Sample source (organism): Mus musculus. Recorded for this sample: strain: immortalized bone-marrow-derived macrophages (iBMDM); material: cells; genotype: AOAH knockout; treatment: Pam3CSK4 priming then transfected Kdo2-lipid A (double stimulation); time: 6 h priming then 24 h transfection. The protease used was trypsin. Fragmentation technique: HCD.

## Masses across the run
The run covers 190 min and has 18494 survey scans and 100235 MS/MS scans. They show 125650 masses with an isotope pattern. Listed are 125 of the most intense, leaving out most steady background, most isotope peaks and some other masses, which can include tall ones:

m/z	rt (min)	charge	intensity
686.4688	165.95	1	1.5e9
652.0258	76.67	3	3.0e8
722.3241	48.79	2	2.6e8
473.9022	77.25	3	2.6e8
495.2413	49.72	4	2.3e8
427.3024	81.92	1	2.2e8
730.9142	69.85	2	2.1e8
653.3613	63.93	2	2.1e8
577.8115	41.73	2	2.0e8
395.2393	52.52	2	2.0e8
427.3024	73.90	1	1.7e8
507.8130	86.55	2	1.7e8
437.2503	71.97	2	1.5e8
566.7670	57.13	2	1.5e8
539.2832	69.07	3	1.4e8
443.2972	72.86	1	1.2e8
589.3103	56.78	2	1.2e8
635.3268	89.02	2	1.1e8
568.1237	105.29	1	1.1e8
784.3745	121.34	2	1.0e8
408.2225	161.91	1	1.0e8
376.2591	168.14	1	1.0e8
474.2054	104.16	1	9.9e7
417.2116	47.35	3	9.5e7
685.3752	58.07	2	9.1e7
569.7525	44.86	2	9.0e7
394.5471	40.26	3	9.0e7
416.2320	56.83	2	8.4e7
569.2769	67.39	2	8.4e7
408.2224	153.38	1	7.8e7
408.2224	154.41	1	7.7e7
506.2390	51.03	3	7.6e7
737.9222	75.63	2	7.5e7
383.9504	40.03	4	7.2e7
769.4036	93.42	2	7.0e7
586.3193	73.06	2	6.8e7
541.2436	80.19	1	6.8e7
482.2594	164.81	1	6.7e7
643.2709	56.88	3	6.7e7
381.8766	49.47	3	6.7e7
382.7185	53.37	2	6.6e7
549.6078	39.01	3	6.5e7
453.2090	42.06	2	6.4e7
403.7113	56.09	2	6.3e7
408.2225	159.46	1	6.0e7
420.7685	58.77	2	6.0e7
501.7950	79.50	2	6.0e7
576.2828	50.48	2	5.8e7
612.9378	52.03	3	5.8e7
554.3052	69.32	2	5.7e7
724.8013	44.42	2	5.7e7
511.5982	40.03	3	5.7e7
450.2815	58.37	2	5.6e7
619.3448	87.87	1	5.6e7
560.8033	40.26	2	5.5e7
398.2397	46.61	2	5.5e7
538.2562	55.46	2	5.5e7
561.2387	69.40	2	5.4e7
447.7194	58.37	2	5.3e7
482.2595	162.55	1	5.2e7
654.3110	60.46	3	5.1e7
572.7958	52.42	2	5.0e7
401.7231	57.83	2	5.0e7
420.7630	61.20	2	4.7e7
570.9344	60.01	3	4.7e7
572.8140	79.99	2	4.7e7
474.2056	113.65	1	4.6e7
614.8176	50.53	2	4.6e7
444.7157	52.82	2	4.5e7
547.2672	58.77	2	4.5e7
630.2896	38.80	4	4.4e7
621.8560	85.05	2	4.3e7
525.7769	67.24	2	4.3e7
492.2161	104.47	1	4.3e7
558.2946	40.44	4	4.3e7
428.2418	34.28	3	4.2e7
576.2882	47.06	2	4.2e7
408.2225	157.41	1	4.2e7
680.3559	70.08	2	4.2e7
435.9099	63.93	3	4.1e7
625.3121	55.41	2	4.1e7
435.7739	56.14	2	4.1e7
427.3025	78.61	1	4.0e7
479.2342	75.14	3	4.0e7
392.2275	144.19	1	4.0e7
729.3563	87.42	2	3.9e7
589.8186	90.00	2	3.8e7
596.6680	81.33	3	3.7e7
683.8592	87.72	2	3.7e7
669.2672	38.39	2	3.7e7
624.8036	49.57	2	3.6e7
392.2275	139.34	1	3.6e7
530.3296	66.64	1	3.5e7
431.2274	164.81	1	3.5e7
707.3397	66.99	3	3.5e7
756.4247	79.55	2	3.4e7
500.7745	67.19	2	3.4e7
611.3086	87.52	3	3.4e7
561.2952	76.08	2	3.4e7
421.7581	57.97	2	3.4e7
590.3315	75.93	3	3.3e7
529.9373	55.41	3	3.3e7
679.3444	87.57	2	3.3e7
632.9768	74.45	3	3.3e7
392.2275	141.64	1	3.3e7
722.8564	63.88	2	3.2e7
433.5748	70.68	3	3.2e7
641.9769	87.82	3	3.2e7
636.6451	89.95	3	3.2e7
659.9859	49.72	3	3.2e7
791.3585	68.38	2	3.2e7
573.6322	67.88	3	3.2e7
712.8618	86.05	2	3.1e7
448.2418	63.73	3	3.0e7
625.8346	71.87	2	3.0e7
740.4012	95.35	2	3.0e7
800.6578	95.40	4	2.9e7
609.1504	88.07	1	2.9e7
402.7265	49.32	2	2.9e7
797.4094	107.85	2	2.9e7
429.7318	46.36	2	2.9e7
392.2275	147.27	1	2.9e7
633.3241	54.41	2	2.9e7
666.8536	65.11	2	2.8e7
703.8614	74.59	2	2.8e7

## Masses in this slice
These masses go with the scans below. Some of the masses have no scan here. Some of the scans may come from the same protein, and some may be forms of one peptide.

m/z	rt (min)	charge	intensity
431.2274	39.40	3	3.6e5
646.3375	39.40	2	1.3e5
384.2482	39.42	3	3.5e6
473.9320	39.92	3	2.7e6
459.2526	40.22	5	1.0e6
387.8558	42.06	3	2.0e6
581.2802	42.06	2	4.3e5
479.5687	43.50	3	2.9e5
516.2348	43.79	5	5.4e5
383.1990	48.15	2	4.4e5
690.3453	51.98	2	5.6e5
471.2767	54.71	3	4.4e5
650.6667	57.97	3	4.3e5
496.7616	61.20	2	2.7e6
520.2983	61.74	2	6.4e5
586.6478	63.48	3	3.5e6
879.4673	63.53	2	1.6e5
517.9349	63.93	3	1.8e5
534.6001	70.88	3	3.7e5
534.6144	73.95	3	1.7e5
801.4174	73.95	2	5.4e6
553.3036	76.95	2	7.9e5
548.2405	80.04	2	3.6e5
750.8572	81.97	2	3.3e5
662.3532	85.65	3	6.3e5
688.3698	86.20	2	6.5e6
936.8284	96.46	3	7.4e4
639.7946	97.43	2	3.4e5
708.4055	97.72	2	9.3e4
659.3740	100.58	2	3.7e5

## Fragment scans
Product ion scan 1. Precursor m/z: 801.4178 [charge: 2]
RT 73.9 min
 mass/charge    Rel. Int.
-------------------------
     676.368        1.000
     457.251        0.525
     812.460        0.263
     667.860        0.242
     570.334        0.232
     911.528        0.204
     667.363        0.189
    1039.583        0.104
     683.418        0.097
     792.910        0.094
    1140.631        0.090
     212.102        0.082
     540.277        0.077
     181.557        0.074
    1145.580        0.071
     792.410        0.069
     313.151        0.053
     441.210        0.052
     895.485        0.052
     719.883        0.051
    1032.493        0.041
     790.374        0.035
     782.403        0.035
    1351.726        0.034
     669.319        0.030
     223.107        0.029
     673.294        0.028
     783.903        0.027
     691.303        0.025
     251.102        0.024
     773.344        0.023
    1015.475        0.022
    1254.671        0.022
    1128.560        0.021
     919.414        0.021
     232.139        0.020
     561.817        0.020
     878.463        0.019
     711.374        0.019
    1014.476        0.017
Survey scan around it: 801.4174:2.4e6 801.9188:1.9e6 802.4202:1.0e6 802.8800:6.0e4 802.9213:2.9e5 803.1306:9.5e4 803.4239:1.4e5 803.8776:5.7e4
Top candidate: YSPNTQVEILPQGR (prob. 0.99)
Explained peaks:
- y2, 232.139
- y4, 457.251
- y5, 570.334
- y6, 683.418
- y7, 812.460
- y8, 911.528
- y9, 1039.583
- y10, 1140.631
- y11, 1254.671
- y12, 1351.726
- y12(2+), 676.368
- y13(2+), 719.883
- b2, 251.102
- b6, 691.303
- b7, 790.374
- b8, 919.414
- b9, 1032.493
- b10, 1145.580
- y10-H2O(2+), 561.817
- y12-H2O(2+), 667.363
- y12-NH3(2+), 667.860
- y13-NH3(2+), 711.374
- b6-H2O, 673.294
- b7-NH3, 773.344
- b9-NH3, 1015.475
- b10-NH3, 1128.560
- a2, 223.107
- parent-H2O(2+), 792.410
- int. PN, 212.102
- int. PNT, 313.151
- int. PNTQ, 441.210
- int. PNTQV, 540.277
- int. PNTQVE, 669.319
- parent-H2O(2+)+i, 792.910

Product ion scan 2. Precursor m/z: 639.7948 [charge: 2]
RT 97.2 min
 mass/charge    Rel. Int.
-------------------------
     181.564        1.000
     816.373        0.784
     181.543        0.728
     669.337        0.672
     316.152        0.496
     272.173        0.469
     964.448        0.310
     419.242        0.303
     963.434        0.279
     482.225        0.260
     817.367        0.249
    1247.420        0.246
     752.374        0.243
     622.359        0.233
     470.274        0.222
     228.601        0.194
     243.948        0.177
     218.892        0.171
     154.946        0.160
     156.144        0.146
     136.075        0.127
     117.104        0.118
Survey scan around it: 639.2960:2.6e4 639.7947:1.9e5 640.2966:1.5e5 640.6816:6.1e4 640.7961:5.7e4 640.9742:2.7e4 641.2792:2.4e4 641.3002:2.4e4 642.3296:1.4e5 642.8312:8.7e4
Top candidate: SDLFM(+15.99)SYFPR (prob. 0.99)
Explained peaks:
- y2, 272.173
- y3, 419.242
- y5, 669.337
- y6, 816.373
- y7, 963.434
- y7(2+), 482.225
- b3, 316.152
- y6-CH4SO, 752.374
- immonium Y, 136.075

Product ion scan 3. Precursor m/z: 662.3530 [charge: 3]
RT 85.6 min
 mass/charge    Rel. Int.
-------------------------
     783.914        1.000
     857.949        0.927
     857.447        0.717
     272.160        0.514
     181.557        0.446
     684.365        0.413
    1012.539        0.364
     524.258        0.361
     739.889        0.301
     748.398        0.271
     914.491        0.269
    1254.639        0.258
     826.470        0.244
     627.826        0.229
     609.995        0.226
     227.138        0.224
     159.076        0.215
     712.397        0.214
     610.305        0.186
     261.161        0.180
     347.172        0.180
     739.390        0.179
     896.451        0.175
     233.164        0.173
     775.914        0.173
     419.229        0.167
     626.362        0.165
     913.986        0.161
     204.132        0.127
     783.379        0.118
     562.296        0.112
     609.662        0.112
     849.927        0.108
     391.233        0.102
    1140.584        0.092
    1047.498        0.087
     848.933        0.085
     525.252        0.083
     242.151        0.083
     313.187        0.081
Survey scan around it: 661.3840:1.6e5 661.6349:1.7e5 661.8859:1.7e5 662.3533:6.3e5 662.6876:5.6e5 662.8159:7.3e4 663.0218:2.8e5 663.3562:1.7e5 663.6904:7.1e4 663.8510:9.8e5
Top candidate: SALFAQINQGESITHALK(+57.02) (prob. 0.55); else SALFAQINQGESITH(+57.02)ALK (prob. 0.15)
Explained peaks, assuming the first:
- y1, 204.132
- y5, 626.362
- y7, 826.470
- y9, 1012.539
- y10, 1140.584
- y11, 1254.639
- y11(2+), 627.826
- y12(2+), 684.365
- y13(2+), 748.398
- y14(2+), 783.914
- y15(2+), 857.447
- y16(2+), 913.986
- y16(3+), 609.662
- b2, 159.076
- b3, 272.160
- b4, 419.229
- y10-NH3(2+), 562.296
- y13-H2O(2+), 739.390
- y13-NH3(2+), 739.889
- y15-NH3(2+), 848.933
- a4, 391.233
- int. LF-CO, 233.164
- int. QI, 242.151
- int. LF, 261.161
- int. AQI, 313.187
- int. FAQ, 347.172
- y16(3+)+i, 609.995
- y15(2+)+i, 857.949
- y16(2+)+i, 914.491

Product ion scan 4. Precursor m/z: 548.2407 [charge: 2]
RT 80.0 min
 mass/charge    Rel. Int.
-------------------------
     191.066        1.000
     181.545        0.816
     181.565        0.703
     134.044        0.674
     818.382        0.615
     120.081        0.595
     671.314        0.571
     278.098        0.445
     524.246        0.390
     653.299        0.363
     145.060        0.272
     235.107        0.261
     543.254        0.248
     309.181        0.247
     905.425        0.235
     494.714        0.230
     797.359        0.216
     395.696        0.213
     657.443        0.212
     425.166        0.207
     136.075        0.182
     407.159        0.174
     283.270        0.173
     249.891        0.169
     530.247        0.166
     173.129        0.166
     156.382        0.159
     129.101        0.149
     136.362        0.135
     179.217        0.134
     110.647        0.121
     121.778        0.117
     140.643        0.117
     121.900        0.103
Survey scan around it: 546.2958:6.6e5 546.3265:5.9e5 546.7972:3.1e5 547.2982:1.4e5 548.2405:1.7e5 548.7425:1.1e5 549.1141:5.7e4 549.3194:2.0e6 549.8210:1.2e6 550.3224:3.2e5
Top candidate: ESHGIFFSGD (prob. 0.99)
Explained peaks:
- y1, 134.044
- y2, 191.066
- y3, 278.098
- y4, 425.166
- b5, 524.246
- b6, 671.314
- b7, 818.382
- y4-H2O, 407.159
- b6-H2O, 653.299
- int. SG, 145.060
- int. FS, 235.107
- immonium F, 120.081

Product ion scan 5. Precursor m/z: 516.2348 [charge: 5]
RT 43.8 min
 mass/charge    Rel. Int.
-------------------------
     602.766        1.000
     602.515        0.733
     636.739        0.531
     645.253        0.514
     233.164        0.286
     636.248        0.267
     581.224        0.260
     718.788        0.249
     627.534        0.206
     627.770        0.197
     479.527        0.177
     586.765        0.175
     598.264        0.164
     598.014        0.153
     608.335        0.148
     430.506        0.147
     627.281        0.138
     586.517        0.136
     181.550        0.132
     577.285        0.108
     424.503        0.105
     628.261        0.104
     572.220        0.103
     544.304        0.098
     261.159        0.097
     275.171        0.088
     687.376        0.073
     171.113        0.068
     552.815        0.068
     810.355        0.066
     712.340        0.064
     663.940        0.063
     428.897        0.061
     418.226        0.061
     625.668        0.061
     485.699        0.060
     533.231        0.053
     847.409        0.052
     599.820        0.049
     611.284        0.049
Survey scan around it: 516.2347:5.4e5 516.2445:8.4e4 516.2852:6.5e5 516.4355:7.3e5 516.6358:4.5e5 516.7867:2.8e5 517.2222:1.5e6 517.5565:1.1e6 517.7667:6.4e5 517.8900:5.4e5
Top candidate: AVGRLEAVSHTSDM(+15.99)HC(+57.02)GYGDSPSK (prob. 0.60)
Explained peaks:
- y4, 418.226
- y8, 810.355
- y9(2+), 485.699
- b2, 171.113

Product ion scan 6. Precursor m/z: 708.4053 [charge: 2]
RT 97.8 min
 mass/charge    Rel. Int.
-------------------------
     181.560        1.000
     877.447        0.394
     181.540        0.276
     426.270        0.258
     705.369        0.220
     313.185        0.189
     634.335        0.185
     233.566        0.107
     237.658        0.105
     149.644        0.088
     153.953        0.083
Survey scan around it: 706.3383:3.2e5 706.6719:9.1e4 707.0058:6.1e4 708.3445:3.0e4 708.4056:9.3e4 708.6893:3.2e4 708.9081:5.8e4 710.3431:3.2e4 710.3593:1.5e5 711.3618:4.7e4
Top candidate: AIQLITAASLVC(+57.02)R (prob. 0.90)
Explained peaks:
- y5, 634.335
- y6, 705.369
- y8, 877.447
- b3, 313.185
- b4, 426.270

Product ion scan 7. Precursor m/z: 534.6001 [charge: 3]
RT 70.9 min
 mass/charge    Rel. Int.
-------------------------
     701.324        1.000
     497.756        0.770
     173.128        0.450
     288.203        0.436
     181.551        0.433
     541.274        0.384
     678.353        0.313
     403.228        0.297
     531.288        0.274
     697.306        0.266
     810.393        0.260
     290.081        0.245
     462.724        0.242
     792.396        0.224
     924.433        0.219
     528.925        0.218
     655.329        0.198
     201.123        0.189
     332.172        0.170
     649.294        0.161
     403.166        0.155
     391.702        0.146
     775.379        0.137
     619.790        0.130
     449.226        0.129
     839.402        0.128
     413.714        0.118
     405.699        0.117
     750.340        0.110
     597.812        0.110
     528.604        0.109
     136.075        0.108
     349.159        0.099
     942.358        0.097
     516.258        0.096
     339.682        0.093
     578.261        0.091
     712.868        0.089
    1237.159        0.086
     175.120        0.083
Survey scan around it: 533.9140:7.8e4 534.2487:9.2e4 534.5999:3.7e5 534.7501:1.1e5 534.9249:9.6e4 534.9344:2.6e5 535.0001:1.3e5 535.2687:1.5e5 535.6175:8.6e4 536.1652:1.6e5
Top candidate: C(+57.02)PRPEGLNFQDLR (prob. 0.99)
Explained peaks:
- y1, 175.120
- y2, 288.203
- y3, 403.228
- y4, 531.288
- y5, 678.353
- y5(2+), 339.682
- y6, 792.396
- b6, 697.306
- b6(2+), 349.159
- b7, 810.393
- b7(2+), 405.699
- b8, 924.433
- b8(2+), 462.724
- y6-NH3, 775.379
- y12-NH3(2+), 712.868
- parent-NH3(3+), 528.925

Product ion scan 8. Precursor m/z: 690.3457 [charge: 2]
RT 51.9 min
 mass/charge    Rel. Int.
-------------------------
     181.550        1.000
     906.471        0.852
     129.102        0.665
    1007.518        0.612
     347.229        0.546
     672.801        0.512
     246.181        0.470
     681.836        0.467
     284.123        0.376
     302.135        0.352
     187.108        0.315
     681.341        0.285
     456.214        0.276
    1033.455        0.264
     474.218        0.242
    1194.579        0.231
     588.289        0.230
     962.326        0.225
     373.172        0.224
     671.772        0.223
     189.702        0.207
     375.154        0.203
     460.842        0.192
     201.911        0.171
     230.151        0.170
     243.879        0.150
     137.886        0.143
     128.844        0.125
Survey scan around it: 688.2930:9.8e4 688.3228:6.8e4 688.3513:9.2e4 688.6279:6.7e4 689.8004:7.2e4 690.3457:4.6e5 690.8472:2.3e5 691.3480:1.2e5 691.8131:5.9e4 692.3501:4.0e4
Top candidate: VSDATGQM(+15.99)NLTKV (prob. 0.99)
Explained peaks:
- y2, 246.181
- y3, 347.229
- y8, 906.471
- y9, 1007.518
- b2, 187.108
- b3, 302.135
- b4, 373.172
- b5, 474.218
- b10, 1033.455
- y11-H2O(2+), 588.289
- b3-H2O, 284.123
- parent-H2O(2+), 681.341
- parent-NH3(2+), 681.836
- int. TK, 230.151
- int. SDAT, 375.154

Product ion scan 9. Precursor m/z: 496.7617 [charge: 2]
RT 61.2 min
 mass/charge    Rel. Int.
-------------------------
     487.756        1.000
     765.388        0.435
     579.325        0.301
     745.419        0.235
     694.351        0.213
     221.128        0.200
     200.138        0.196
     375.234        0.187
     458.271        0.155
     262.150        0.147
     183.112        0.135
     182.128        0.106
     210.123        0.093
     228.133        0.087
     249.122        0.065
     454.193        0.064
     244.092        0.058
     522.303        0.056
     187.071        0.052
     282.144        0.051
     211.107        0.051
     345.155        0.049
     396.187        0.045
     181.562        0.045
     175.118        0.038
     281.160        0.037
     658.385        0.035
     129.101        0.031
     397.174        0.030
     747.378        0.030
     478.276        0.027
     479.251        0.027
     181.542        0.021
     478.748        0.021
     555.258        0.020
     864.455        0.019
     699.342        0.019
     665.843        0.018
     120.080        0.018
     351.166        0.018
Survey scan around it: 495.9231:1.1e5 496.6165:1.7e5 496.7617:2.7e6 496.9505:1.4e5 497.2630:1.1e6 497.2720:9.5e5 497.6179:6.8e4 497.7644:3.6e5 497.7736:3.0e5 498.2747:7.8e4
Top candidate: QVADGFISR (prob. 0.99)
Explained peaks:
- y1, 175.118
- y2, 262.150
- y3, 375.234
- y4, 522.303
- y5, 579.325
- y6, 694.351
- y7, 765.388
- y8, 864.455
- b2, 228.133
- y7-H2O, 747.378
- b2-H2O, 210.123
- b2-NH3, 211.107
- b3-H2O, 281.160
- b3-NH3, 282.144
- b4-H2O, 396.187
- b4-NH3, 397.174
- b5-NH3, 454.193
- a2, 200.138
- parent-H2O(2+), 487.756
- int. AD, 187.071
- int. ADG, 244.092
- immonium F, 120.080

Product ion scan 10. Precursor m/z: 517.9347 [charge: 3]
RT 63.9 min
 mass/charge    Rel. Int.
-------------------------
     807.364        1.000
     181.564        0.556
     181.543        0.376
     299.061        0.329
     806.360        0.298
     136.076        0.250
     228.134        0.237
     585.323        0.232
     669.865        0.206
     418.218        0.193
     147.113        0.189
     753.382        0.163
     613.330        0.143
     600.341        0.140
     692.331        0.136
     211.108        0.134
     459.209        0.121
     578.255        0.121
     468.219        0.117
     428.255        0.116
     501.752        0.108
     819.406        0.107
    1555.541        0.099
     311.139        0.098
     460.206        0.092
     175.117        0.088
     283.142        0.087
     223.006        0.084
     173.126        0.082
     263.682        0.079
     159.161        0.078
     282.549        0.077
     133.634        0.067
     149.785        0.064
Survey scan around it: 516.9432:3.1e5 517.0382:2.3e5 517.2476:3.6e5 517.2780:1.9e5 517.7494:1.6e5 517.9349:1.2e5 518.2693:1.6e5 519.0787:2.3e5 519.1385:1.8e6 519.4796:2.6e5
Top candidate: unidentified

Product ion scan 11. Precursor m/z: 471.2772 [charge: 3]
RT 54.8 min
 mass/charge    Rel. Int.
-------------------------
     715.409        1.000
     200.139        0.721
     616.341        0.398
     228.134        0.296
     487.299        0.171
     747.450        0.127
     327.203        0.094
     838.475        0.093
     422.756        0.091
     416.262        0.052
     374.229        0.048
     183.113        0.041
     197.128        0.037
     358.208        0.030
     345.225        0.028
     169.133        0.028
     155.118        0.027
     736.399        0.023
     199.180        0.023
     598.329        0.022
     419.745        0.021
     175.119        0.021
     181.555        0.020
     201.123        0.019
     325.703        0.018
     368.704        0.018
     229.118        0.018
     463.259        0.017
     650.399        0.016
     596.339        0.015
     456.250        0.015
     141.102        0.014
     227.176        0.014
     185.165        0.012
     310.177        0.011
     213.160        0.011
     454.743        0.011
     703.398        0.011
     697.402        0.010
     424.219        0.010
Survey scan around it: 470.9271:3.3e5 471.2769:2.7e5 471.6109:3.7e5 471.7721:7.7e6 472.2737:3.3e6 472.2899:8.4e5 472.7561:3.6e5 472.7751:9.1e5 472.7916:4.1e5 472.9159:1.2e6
Top candidate: no confident match

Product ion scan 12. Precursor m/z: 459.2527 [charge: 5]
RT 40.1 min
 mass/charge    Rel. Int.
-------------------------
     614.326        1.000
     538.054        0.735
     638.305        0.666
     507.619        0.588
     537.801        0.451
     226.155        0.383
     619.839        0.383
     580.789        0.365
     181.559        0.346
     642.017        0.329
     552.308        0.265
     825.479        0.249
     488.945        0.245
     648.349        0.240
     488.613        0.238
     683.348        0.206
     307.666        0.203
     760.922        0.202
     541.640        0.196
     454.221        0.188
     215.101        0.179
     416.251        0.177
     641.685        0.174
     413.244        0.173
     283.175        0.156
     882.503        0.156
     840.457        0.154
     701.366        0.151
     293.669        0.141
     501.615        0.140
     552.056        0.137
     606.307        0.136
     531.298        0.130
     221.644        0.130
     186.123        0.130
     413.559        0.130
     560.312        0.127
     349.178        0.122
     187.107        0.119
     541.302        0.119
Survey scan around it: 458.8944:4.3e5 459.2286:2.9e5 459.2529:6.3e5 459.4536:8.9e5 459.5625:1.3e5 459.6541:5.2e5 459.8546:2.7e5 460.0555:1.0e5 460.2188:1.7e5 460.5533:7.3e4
Top candidate: SGPKPFSAPK(+57.02)PQTSPSPKPATK (prob. 0.35)
Explained peaks:
- y4, 416.251
- y8, 825.479
- y8(2+), 413.244
- y12(2+), 619.839
- y12(3+), 413.559
- y14(2+), 760.922
- y14(3+), 507.619
- y15(3+), 531.298
- y16(3+), 560.312
- y18(3+), 641.685
- b6, 614.326
- b6(2+), 307.666
- b7, 701.366
- b7-H2O, 683.348
- int. GPK, 283.175
- y18(3+)+i, 642.017

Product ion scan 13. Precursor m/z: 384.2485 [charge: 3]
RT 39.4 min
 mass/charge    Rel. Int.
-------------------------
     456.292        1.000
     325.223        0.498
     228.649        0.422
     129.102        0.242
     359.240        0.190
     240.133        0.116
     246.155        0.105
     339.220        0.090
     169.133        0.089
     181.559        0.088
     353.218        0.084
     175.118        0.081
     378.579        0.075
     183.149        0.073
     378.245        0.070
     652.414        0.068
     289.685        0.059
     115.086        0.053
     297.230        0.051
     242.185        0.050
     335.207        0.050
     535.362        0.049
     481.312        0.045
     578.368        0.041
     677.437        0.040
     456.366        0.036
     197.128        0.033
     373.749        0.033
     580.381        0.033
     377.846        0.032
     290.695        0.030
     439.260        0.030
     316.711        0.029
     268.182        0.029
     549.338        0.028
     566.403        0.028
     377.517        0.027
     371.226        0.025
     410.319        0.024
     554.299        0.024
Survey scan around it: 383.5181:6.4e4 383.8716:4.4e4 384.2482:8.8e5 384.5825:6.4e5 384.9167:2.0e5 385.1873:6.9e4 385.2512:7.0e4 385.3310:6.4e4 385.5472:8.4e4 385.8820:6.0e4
Top candidate: EKLKPVPIAR (prob. 0.99)
Explained peaks:
- y1, 175.118
- y2, 246.155
- y3, 359.240
- y4, 456.292
- y4(2+), 228.649
- y6, 652.414
- b3, 371.226
- y4-NH3, 439.260
- b2-H2O, 240.133
- b3-H2O, 353.218
- b4-H2O, 481.312
- b5-H2O, 578.368
- b5-H2O(2+), 289.685
- b6-H2O, 677.437
- b6-H2O(2+), 339.220
- parent-H2O(3+), 378.245
- int. PV-CO, 169.133
- int. PV, 197.128
- int. KL, 242.185
- int. KPV, 325.223
- parent-H2O(3+)+i, 378.579

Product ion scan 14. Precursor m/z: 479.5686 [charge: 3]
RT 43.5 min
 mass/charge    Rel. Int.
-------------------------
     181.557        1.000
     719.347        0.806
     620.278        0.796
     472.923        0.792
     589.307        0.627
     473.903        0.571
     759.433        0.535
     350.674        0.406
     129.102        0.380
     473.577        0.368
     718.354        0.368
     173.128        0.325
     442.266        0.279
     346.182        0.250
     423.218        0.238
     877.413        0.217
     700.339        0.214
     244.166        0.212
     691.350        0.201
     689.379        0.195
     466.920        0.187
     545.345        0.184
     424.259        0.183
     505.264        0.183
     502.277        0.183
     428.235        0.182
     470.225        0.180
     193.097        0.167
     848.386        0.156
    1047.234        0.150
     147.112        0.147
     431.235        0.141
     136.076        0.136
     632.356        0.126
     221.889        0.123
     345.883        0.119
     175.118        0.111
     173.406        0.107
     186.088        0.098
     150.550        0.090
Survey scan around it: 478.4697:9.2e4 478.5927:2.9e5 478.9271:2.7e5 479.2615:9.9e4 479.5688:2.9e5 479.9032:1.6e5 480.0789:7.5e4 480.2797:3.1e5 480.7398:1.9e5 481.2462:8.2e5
Top candidate: (+57.02)-YREGGVESAFHK (prob. 0.45); else YRE(+57.02)GGVESAFHK (prob. 0.20)
Explained peaks, assuming the first:
- y1, 147.112
- y3, 431.235
- y4, 502.277
- y5, 589.307
- y6, 718.354
- b5, 620.278
- b6, 719.347
- b7, 848.386
- y1-H2O, 129.102
- y6-H2O, 700.339
- y6-H2O(2+), 350.674
- a1, 193.097
- a6, 691.350
- immonium Y, 136.076

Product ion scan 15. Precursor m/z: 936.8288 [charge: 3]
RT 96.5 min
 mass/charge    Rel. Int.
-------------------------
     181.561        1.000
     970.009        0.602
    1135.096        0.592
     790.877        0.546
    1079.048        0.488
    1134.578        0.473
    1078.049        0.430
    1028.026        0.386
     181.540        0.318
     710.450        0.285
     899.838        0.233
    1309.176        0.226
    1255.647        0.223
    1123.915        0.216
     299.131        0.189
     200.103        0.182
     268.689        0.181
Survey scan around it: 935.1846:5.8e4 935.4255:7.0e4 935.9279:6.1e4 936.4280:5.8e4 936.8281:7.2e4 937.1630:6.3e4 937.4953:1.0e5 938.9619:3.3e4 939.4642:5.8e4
Top candidate: AQVEIITDGEEP(+15.99)AEM(+15.99)IQVLGPKPALK (prob. 0.30)
Explained peaks:
- y7, 710.450
- y18(2+), 970.009
- y20(2+), 1078.049
- y21(2+), 1134.578
- y23(2+), 1255.647
- b2, 200.103

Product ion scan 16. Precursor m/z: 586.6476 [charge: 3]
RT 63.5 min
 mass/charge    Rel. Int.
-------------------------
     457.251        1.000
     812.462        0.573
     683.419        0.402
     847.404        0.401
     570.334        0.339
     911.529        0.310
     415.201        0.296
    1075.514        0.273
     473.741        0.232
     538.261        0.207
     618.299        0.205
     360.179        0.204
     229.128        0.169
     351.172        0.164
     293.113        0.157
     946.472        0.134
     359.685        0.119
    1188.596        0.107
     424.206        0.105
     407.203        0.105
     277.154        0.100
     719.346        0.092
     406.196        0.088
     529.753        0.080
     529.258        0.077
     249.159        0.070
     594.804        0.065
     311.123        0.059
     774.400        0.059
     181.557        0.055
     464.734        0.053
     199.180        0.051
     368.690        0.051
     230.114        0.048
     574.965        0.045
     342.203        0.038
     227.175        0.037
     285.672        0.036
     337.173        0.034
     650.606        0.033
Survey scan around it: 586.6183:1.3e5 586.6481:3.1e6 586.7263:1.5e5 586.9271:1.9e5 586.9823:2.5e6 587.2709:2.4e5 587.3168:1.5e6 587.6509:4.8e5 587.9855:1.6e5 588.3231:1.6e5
Compared with scan 1, the neutral mass is about 156.10 Da heavier. Shared peaks include that scan's y4, y5, y6, y7 and y8. Shifted by that mass: that scan's b2 to 407.203 (b3 here), b6 to 847.404 (b7 here), b7 to 946.472 (b8 here), b8 to 1075.514 (b9 here), b9 to 1188.596 (b10 here).
Top candidate: RYSPNTQVEILPQGR (prob. 0.99)
Explained peaks:
- y4, 457.251
- y4(2+), 229.128
- y5, 570.334
- y5(2+), 285.672
- y6, 683.419
- y7, 812.462
- y8, 911.529
- b3, 407.203
- b5, 618.299
- b6, 719.346
- b6(2+), 360.179
- b7, 847.404
- b7(2+), 424.206
- b8, 946.472
- b8(2+), 473.741
- b9, 1075.514
- b9(2+), 538.261
- b10, 1188.596
- b10(2+), 594.804
- y5-NH3(2+), 277.154
- b6-H2O(2+), 351.172
- b7-H2O(2+), 415.201
- b8-H2O(2+), 464.734
- b9-H2O(2+), 529.258
- b9-NH3(2+), 529.753
- int. IL-CO, 199.180
- int. IL, 227.175
- int. TQ, 230.114
- int. VEI, 342.203

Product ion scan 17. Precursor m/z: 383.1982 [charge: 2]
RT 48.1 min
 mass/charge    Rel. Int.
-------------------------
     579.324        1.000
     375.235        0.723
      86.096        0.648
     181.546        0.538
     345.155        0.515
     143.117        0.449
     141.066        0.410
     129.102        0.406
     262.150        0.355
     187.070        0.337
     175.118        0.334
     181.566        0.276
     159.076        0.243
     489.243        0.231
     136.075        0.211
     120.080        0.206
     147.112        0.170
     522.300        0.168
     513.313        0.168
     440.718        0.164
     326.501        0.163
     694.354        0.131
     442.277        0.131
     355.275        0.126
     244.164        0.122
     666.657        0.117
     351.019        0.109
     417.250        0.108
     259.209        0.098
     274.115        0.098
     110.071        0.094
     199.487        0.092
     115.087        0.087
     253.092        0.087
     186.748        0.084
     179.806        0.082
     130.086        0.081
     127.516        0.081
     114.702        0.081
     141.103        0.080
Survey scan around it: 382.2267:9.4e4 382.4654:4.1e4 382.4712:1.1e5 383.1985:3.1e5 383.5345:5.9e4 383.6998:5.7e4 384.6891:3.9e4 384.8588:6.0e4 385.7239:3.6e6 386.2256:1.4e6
Against scan 9, the neutral mass is about 227.13 Da lighter. Recurring here: scan 9's y1, y2, y3, y4, y5 and y6.
Top candidate: ADGFISR (prob. 0.99)
Explained peaks:
- y1, 175.118
- y2, 262.150
- y3, 375.235
- y4, 522.300
- y5, 579.324
- y6, 694.354
- b2, 187.070
- a2, 159.076
- immonium L/I, 86.096
- immonium F, 120.080

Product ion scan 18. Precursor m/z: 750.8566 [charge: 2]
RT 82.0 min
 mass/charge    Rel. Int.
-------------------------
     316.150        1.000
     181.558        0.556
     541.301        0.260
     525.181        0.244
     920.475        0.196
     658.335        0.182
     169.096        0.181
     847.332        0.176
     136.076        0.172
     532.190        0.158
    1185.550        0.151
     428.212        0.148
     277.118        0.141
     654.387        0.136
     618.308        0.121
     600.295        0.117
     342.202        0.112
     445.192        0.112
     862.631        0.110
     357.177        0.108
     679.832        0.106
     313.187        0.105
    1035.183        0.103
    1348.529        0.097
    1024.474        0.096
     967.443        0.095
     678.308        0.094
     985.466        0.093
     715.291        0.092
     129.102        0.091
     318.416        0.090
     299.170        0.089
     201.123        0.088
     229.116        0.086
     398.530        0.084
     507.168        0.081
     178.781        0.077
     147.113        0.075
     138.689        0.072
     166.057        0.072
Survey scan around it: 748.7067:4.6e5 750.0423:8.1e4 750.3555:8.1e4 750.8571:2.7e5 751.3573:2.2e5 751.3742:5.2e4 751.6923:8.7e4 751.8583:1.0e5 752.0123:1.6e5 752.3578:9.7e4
Top candidate: AQVEIITDGEEPAE (prob. 0.90)
Explained peaks:
- y3, 316.150
- y4, 445.192
- y8, 847.332
- b3, 299.170
- b4, 428.212
- b5, 541.301
- b6, 654.387
- b11, 1185.550
- int. VEI, 342.202
- int. QVE, 357.177

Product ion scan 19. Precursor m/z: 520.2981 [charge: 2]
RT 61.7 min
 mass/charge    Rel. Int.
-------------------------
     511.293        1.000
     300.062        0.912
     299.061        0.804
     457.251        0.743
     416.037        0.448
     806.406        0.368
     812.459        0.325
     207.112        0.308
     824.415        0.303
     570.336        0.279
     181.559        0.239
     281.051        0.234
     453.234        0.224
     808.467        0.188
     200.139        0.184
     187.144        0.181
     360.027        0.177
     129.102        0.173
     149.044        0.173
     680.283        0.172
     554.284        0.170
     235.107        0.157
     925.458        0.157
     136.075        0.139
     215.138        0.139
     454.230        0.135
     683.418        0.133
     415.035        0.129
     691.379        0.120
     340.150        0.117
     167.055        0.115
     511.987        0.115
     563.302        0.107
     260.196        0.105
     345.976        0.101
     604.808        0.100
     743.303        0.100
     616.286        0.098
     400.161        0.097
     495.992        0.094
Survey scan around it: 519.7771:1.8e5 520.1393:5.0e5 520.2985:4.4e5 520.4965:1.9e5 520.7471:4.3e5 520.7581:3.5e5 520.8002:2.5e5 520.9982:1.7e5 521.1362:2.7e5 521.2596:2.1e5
Against scan 1, this peptide measures about 562.24 Da lighter. The peaks in common include that scan's y4, y5, y6 and y7.
Top candidate: QVEILPQGR (prob. 0.99)
Explained peaks:
- y4, 457.251
- y5, 570.336
- y6, 683.418
- y7, 812.459
- b3-NH3, 340.150
- b4-NH3, 453.234
- a2, 200.139
- parent-H2O(2+), 511.293

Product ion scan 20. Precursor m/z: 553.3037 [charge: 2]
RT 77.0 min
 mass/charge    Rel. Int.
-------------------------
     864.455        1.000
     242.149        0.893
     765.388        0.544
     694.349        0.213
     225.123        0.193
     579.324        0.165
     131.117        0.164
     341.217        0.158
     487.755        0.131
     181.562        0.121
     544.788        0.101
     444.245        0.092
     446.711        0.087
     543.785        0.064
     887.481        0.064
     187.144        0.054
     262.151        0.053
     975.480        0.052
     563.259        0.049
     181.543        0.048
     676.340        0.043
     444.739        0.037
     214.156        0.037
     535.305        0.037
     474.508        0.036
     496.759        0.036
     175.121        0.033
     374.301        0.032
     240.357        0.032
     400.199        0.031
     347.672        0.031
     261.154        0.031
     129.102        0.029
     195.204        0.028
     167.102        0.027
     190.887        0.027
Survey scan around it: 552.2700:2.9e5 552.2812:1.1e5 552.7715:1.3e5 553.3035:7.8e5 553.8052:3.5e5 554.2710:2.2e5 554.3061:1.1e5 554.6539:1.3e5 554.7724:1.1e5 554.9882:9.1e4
Against scan 9, the neutral mass is about 113.08 Da heavier. Recurring here: that scan's y1, y2, y5, y6, y7 and y8. Moved by the same mass: scan 9's b2 to 341.217 (b3 here).
Top candidate: LQVADGFISR (prob. 0.99)
Explained peaks:
- y1, 175.121
- y2, 262.151
- y5, 579.324
- y6, 694.349
- y7, 765.388
- y8, 864.455
- y9(2+), 496.759
- b2, 242.149
- b3, 341.217
- y6-H2O, 676.340
- y9-NH3, 975.480
- y9-H2O(2+), 487.755
- b2-NH3, 225.123
- a2, 214.156
- parent-NH3(2+), 544.788

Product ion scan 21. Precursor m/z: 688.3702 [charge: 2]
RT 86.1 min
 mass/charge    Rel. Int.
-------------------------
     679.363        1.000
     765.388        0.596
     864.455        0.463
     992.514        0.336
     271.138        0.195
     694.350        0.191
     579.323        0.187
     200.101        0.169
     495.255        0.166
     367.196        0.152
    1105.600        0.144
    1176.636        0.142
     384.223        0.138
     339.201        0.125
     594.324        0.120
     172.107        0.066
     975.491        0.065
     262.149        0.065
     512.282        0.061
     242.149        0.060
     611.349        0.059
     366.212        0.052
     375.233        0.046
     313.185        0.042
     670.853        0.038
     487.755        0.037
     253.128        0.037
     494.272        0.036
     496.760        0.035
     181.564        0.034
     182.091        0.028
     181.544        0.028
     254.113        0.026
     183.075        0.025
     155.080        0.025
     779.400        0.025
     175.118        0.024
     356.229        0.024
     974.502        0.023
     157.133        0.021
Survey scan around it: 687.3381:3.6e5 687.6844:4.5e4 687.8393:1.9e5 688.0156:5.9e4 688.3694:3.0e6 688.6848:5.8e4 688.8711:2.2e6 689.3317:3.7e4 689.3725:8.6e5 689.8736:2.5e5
Relative to scan 20, this peptide measures about 270.13 Da heavier. The peaks in common include scan 20's y1, y2, y5, y6, y7, y8 and y9(2+). Shifted by that mass: scan 20's b2 to 512.282 (b5 here), b3 to 611.349 (b6 here).
Top candidate: QAALQVADGFISR (prob. 0.99)
Explained peaks:
- y1, 175.118
- y2, 262.149
- y3, 375.233
- y5, 579.323
- y6, 694.350
- y7, 765.388
- y8, 864.455
- y9, 992.514
- y9(2+), 496.760
- y10, 1105.600
- y11, 1176.636
- b2, 200.101
- b3, 271.138
- b4, 384.223
- b5, 512.282
- b6, 611.349
- y9-H2O, 974.502
- y9-NH3, 975.491
- y9-H2O(2+), 487.755
- b2-H2O, 182.091
- b2-NH3, 183.075
- b3-H2O, 253.128
- b3-NH3, 254.113
- b4-H2O, 366.212
- b4-NH3, 367.196
- b5-H2O, 494.272
- b5-NH3, 495.255
- b6-NH3, 594.324
- b8-H2O, 779.400
- a2, 172.107
- a4, 356.229
- parent-H2O(2+), 679.363
- int. LQ, 242.149
- int. ALQ, 313.185

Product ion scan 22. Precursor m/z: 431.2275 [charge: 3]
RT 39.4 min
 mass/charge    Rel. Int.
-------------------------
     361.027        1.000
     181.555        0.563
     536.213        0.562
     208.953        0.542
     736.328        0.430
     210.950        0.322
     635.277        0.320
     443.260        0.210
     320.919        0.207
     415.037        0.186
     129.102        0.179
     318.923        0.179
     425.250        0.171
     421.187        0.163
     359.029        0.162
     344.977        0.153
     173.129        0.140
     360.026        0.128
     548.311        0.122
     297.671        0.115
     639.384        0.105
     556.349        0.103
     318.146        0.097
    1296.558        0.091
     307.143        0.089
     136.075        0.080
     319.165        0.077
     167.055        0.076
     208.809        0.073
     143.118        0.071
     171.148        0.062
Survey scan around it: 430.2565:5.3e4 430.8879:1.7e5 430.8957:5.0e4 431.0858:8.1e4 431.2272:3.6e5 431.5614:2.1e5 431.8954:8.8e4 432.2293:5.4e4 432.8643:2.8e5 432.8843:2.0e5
Top candidate: KINSITVDNC(+57.02)K (prob. 0.99)
Explained peaks:
- y2, 307.143
- y3, 421.187
- y4, 536.213
- y5, 635.277
- y5(2+), 318.146
- y6, 736.328
- b4, 443.260
- b5, 556.349
- y1-H2O, 129.102
- b4-H2O, 425.250
- b6-H2O, 639.384

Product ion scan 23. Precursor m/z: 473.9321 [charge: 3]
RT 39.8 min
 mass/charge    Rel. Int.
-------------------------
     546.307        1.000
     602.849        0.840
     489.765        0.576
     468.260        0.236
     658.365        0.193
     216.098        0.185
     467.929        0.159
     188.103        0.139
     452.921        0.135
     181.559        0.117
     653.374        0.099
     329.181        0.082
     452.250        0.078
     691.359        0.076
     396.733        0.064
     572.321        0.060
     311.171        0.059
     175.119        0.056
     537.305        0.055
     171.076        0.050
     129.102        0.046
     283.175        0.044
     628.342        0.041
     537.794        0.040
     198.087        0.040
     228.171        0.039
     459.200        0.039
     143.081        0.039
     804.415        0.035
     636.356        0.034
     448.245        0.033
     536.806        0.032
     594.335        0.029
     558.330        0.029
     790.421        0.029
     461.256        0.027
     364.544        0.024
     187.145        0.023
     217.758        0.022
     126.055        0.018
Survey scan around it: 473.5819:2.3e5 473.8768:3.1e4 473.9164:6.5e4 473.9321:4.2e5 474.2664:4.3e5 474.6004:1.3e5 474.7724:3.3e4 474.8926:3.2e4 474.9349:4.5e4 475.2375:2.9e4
Top candidate: NTLLGERPVQHR (prob. 0.99)
Explained peaks:
- y1, 175.119
- y5, 636.356
- y6(2+), 396.733
- y7(2+), 461.256
- y8(2+), 489.765
- y9(2+), 546.307
- y9(3+), 364.544
- y10(2+), 602.849
- y11(2+), 653.374
- b2, 216.098
- b3, 329.181
- y7-H2O(2+), 452.250
- y9-H2O(2+), 537.305
- y9-NH3(2+), 537.794
- y10-NH3(2+), 594.335
- b2-H2O, 198.087
- b3-H2O, 311.171
- a2, 188.103
- parent-H2O(3+), 467.929
- parent-NH3(3+), 468.260

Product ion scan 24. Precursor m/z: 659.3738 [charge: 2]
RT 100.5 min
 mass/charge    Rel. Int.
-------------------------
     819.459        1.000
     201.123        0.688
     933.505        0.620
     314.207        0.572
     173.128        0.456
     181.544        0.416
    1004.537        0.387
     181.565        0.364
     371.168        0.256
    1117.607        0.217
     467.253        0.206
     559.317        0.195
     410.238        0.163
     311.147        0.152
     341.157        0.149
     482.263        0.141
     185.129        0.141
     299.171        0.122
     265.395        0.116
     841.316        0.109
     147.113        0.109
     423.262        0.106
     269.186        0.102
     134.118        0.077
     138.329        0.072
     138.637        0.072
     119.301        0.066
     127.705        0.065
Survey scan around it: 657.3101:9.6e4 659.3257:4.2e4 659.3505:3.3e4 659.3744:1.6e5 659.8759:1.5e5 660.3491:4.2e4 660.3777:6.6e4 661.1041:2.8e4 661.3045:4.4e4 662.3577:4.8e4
Top candidate: SLLANPVAEYLK (prob. 0.99)
Explained peaks:
- y1, 147.113
- y3, 423.262
- y7, 819.459
- y7(2+), 410.238
- y8, 933.505
- y8(2+), 467.253
- y9, 1004.537
- y10, 1117.607
- y10(2+), 559.317
- b2, 201.123
- b3, 314.207
- b5-NH3, 482.263
- a2, 173.128
- int. LA, 185.129
- int. LAN, 299.171

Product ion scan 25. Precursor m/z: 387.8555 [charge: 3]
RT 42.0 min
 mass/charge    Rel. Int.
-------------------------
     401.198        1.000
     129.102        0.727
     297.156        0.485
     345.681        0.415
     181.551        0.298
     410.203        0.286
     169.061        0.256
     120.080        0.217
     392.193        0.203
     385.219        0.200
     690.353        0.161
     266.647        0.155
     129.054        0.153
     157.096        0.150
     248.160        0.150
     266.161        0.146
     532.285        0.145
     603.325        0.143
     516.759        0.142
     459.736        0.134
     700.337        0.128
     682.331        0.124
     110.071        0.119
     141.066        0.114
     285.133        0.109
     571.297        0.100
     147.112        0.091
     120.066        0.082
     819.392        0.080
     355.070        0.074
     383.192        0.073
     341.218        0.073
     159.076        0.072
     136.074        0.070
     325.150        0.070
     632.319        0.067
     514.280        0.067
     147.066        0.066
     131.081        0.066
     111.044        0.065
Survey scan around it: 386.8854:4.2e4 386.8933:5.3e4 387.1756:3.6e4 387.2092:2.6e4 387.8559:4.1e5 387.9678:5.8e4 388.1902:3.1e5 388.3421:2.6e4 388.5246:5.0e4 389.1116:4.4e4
Top candidate: EGGVESAFHKT (prob. 0.99)
Explained peaks:
- y1, 120.066
- y2, 248.160
- y3, 385.219
- y4, 532.285
- y4(2+), 266.647
- y5, 603.325
- y6, 690.353
- y6(2+), 345.681
- y7, 819.392
- y7(2+), 410.203
- y8(2+), 459.736
- y10(2+), 516.759
- y4-H2O, 514.280
- y7-H2O(2+), 401.198
- b2-H2O, 169.061
- b4-H2O, 325.150
- a2, 159.076
- int. GV-CO, 129.102
- int. GV, 157.096
- int. HK, 266.161
- int. FH, 285.133
- immonium H, 110.071
- immonium F, 120.080

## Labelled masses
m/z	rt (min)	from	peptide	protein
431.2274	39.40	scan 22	KINSITVDNC(+57.02)K	Cap1
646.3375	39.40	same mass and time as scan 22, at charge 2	KINSITVDNC(+57.02)K	Cap1
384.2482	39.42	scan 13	EKLKPVPIAR	Capg
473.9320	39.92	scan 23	NTLLGERPVQHR	Capg
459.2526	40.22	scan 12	SGPKPFSAPK(+57.02)PQTSPSPKPATK (only a guess)	Cap1, if the peptide is right
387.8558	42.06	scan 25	EGGVESAFHKT	Capg
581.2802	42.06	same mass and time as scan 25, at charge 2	EGGVESAFHKT	Capg
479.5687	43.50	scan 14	(+57.02)-YREGGVESAFHK (only a guess)	Capg, if the peptide is right
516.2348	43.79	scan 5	AVGRLEAVSHTSDM(+15.99)HC(+57.02)GYGDSPSK (uncertain)	Cap1, if the peptide is right
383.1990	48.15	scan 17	ADGFISR	Capg
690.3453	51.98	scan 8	VSDATGQM(+15.99)NLTKV	Capg
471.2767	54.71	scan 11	unknown	-
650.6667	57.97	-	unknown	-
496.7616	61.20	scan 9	QVADGFISR	Capg
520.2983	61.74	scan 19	QVEILPQGR	Capg
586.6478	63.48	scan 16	RYSPNTQVEILPQGR	Capg
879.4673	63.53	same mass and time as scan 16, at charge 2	RYSPNTQVEILPQGR	Capg
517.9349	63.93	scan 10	unknown	-
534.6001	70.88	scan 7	C(+57.02)PRPEGLNFQDLR	Rpa2
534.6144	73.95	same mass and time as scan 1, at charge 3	YSPNTQVEILPQGR	Capg
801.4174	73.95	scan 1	YSPNTQVEILPQGR	Capg
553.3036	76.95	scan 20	LQVADGFISR	Capg
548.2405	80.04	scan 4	ESHGIFFSGD	Capg
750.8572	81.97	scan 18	AQVEIITDGEEPAE	Capg
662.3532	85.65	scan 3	SALFAQINQGESITHALK(+57.02) (uncertain)	Cap1, if the peptide is right
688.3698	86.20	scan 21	QAALQVADGFISR	Capg
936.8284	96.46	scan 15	AQVEIITDGEEP(+15.99)AEM(+15.99)IQVLGPKPALK (only a guess)	Capg, if the peptide is right
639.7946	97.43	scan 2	SDLFM(+15.99)SYFPR	Capg
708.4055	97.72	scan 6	AIQLITAASLVC(+57.02)R	Ruvbl2
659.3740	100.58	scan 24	SLLANPVAEYLK	Cap1

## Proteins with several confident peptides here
- Scans 1, 2, 4, 8, 9, 13, 16, 17, 18, 19, 20, 21, 23 and 25: 14 peptides of Macrophage-capping protein (Capg, P24452). These scans cover residues 27-46, 85-96, 103-112, 119-129, 208-221, 258-270, 311-323 and 325-339 of its 352 residues. Scans 14 and 15 may belong here too.
- Scans 22 and 24: 2 peptides of Adenylyl cyclase-associated protein 1 (Cap1, P40124). These scans cover residues 48-59 and 365-375 of its 474 residues. Scans 3, 5 and 12 may belong here too.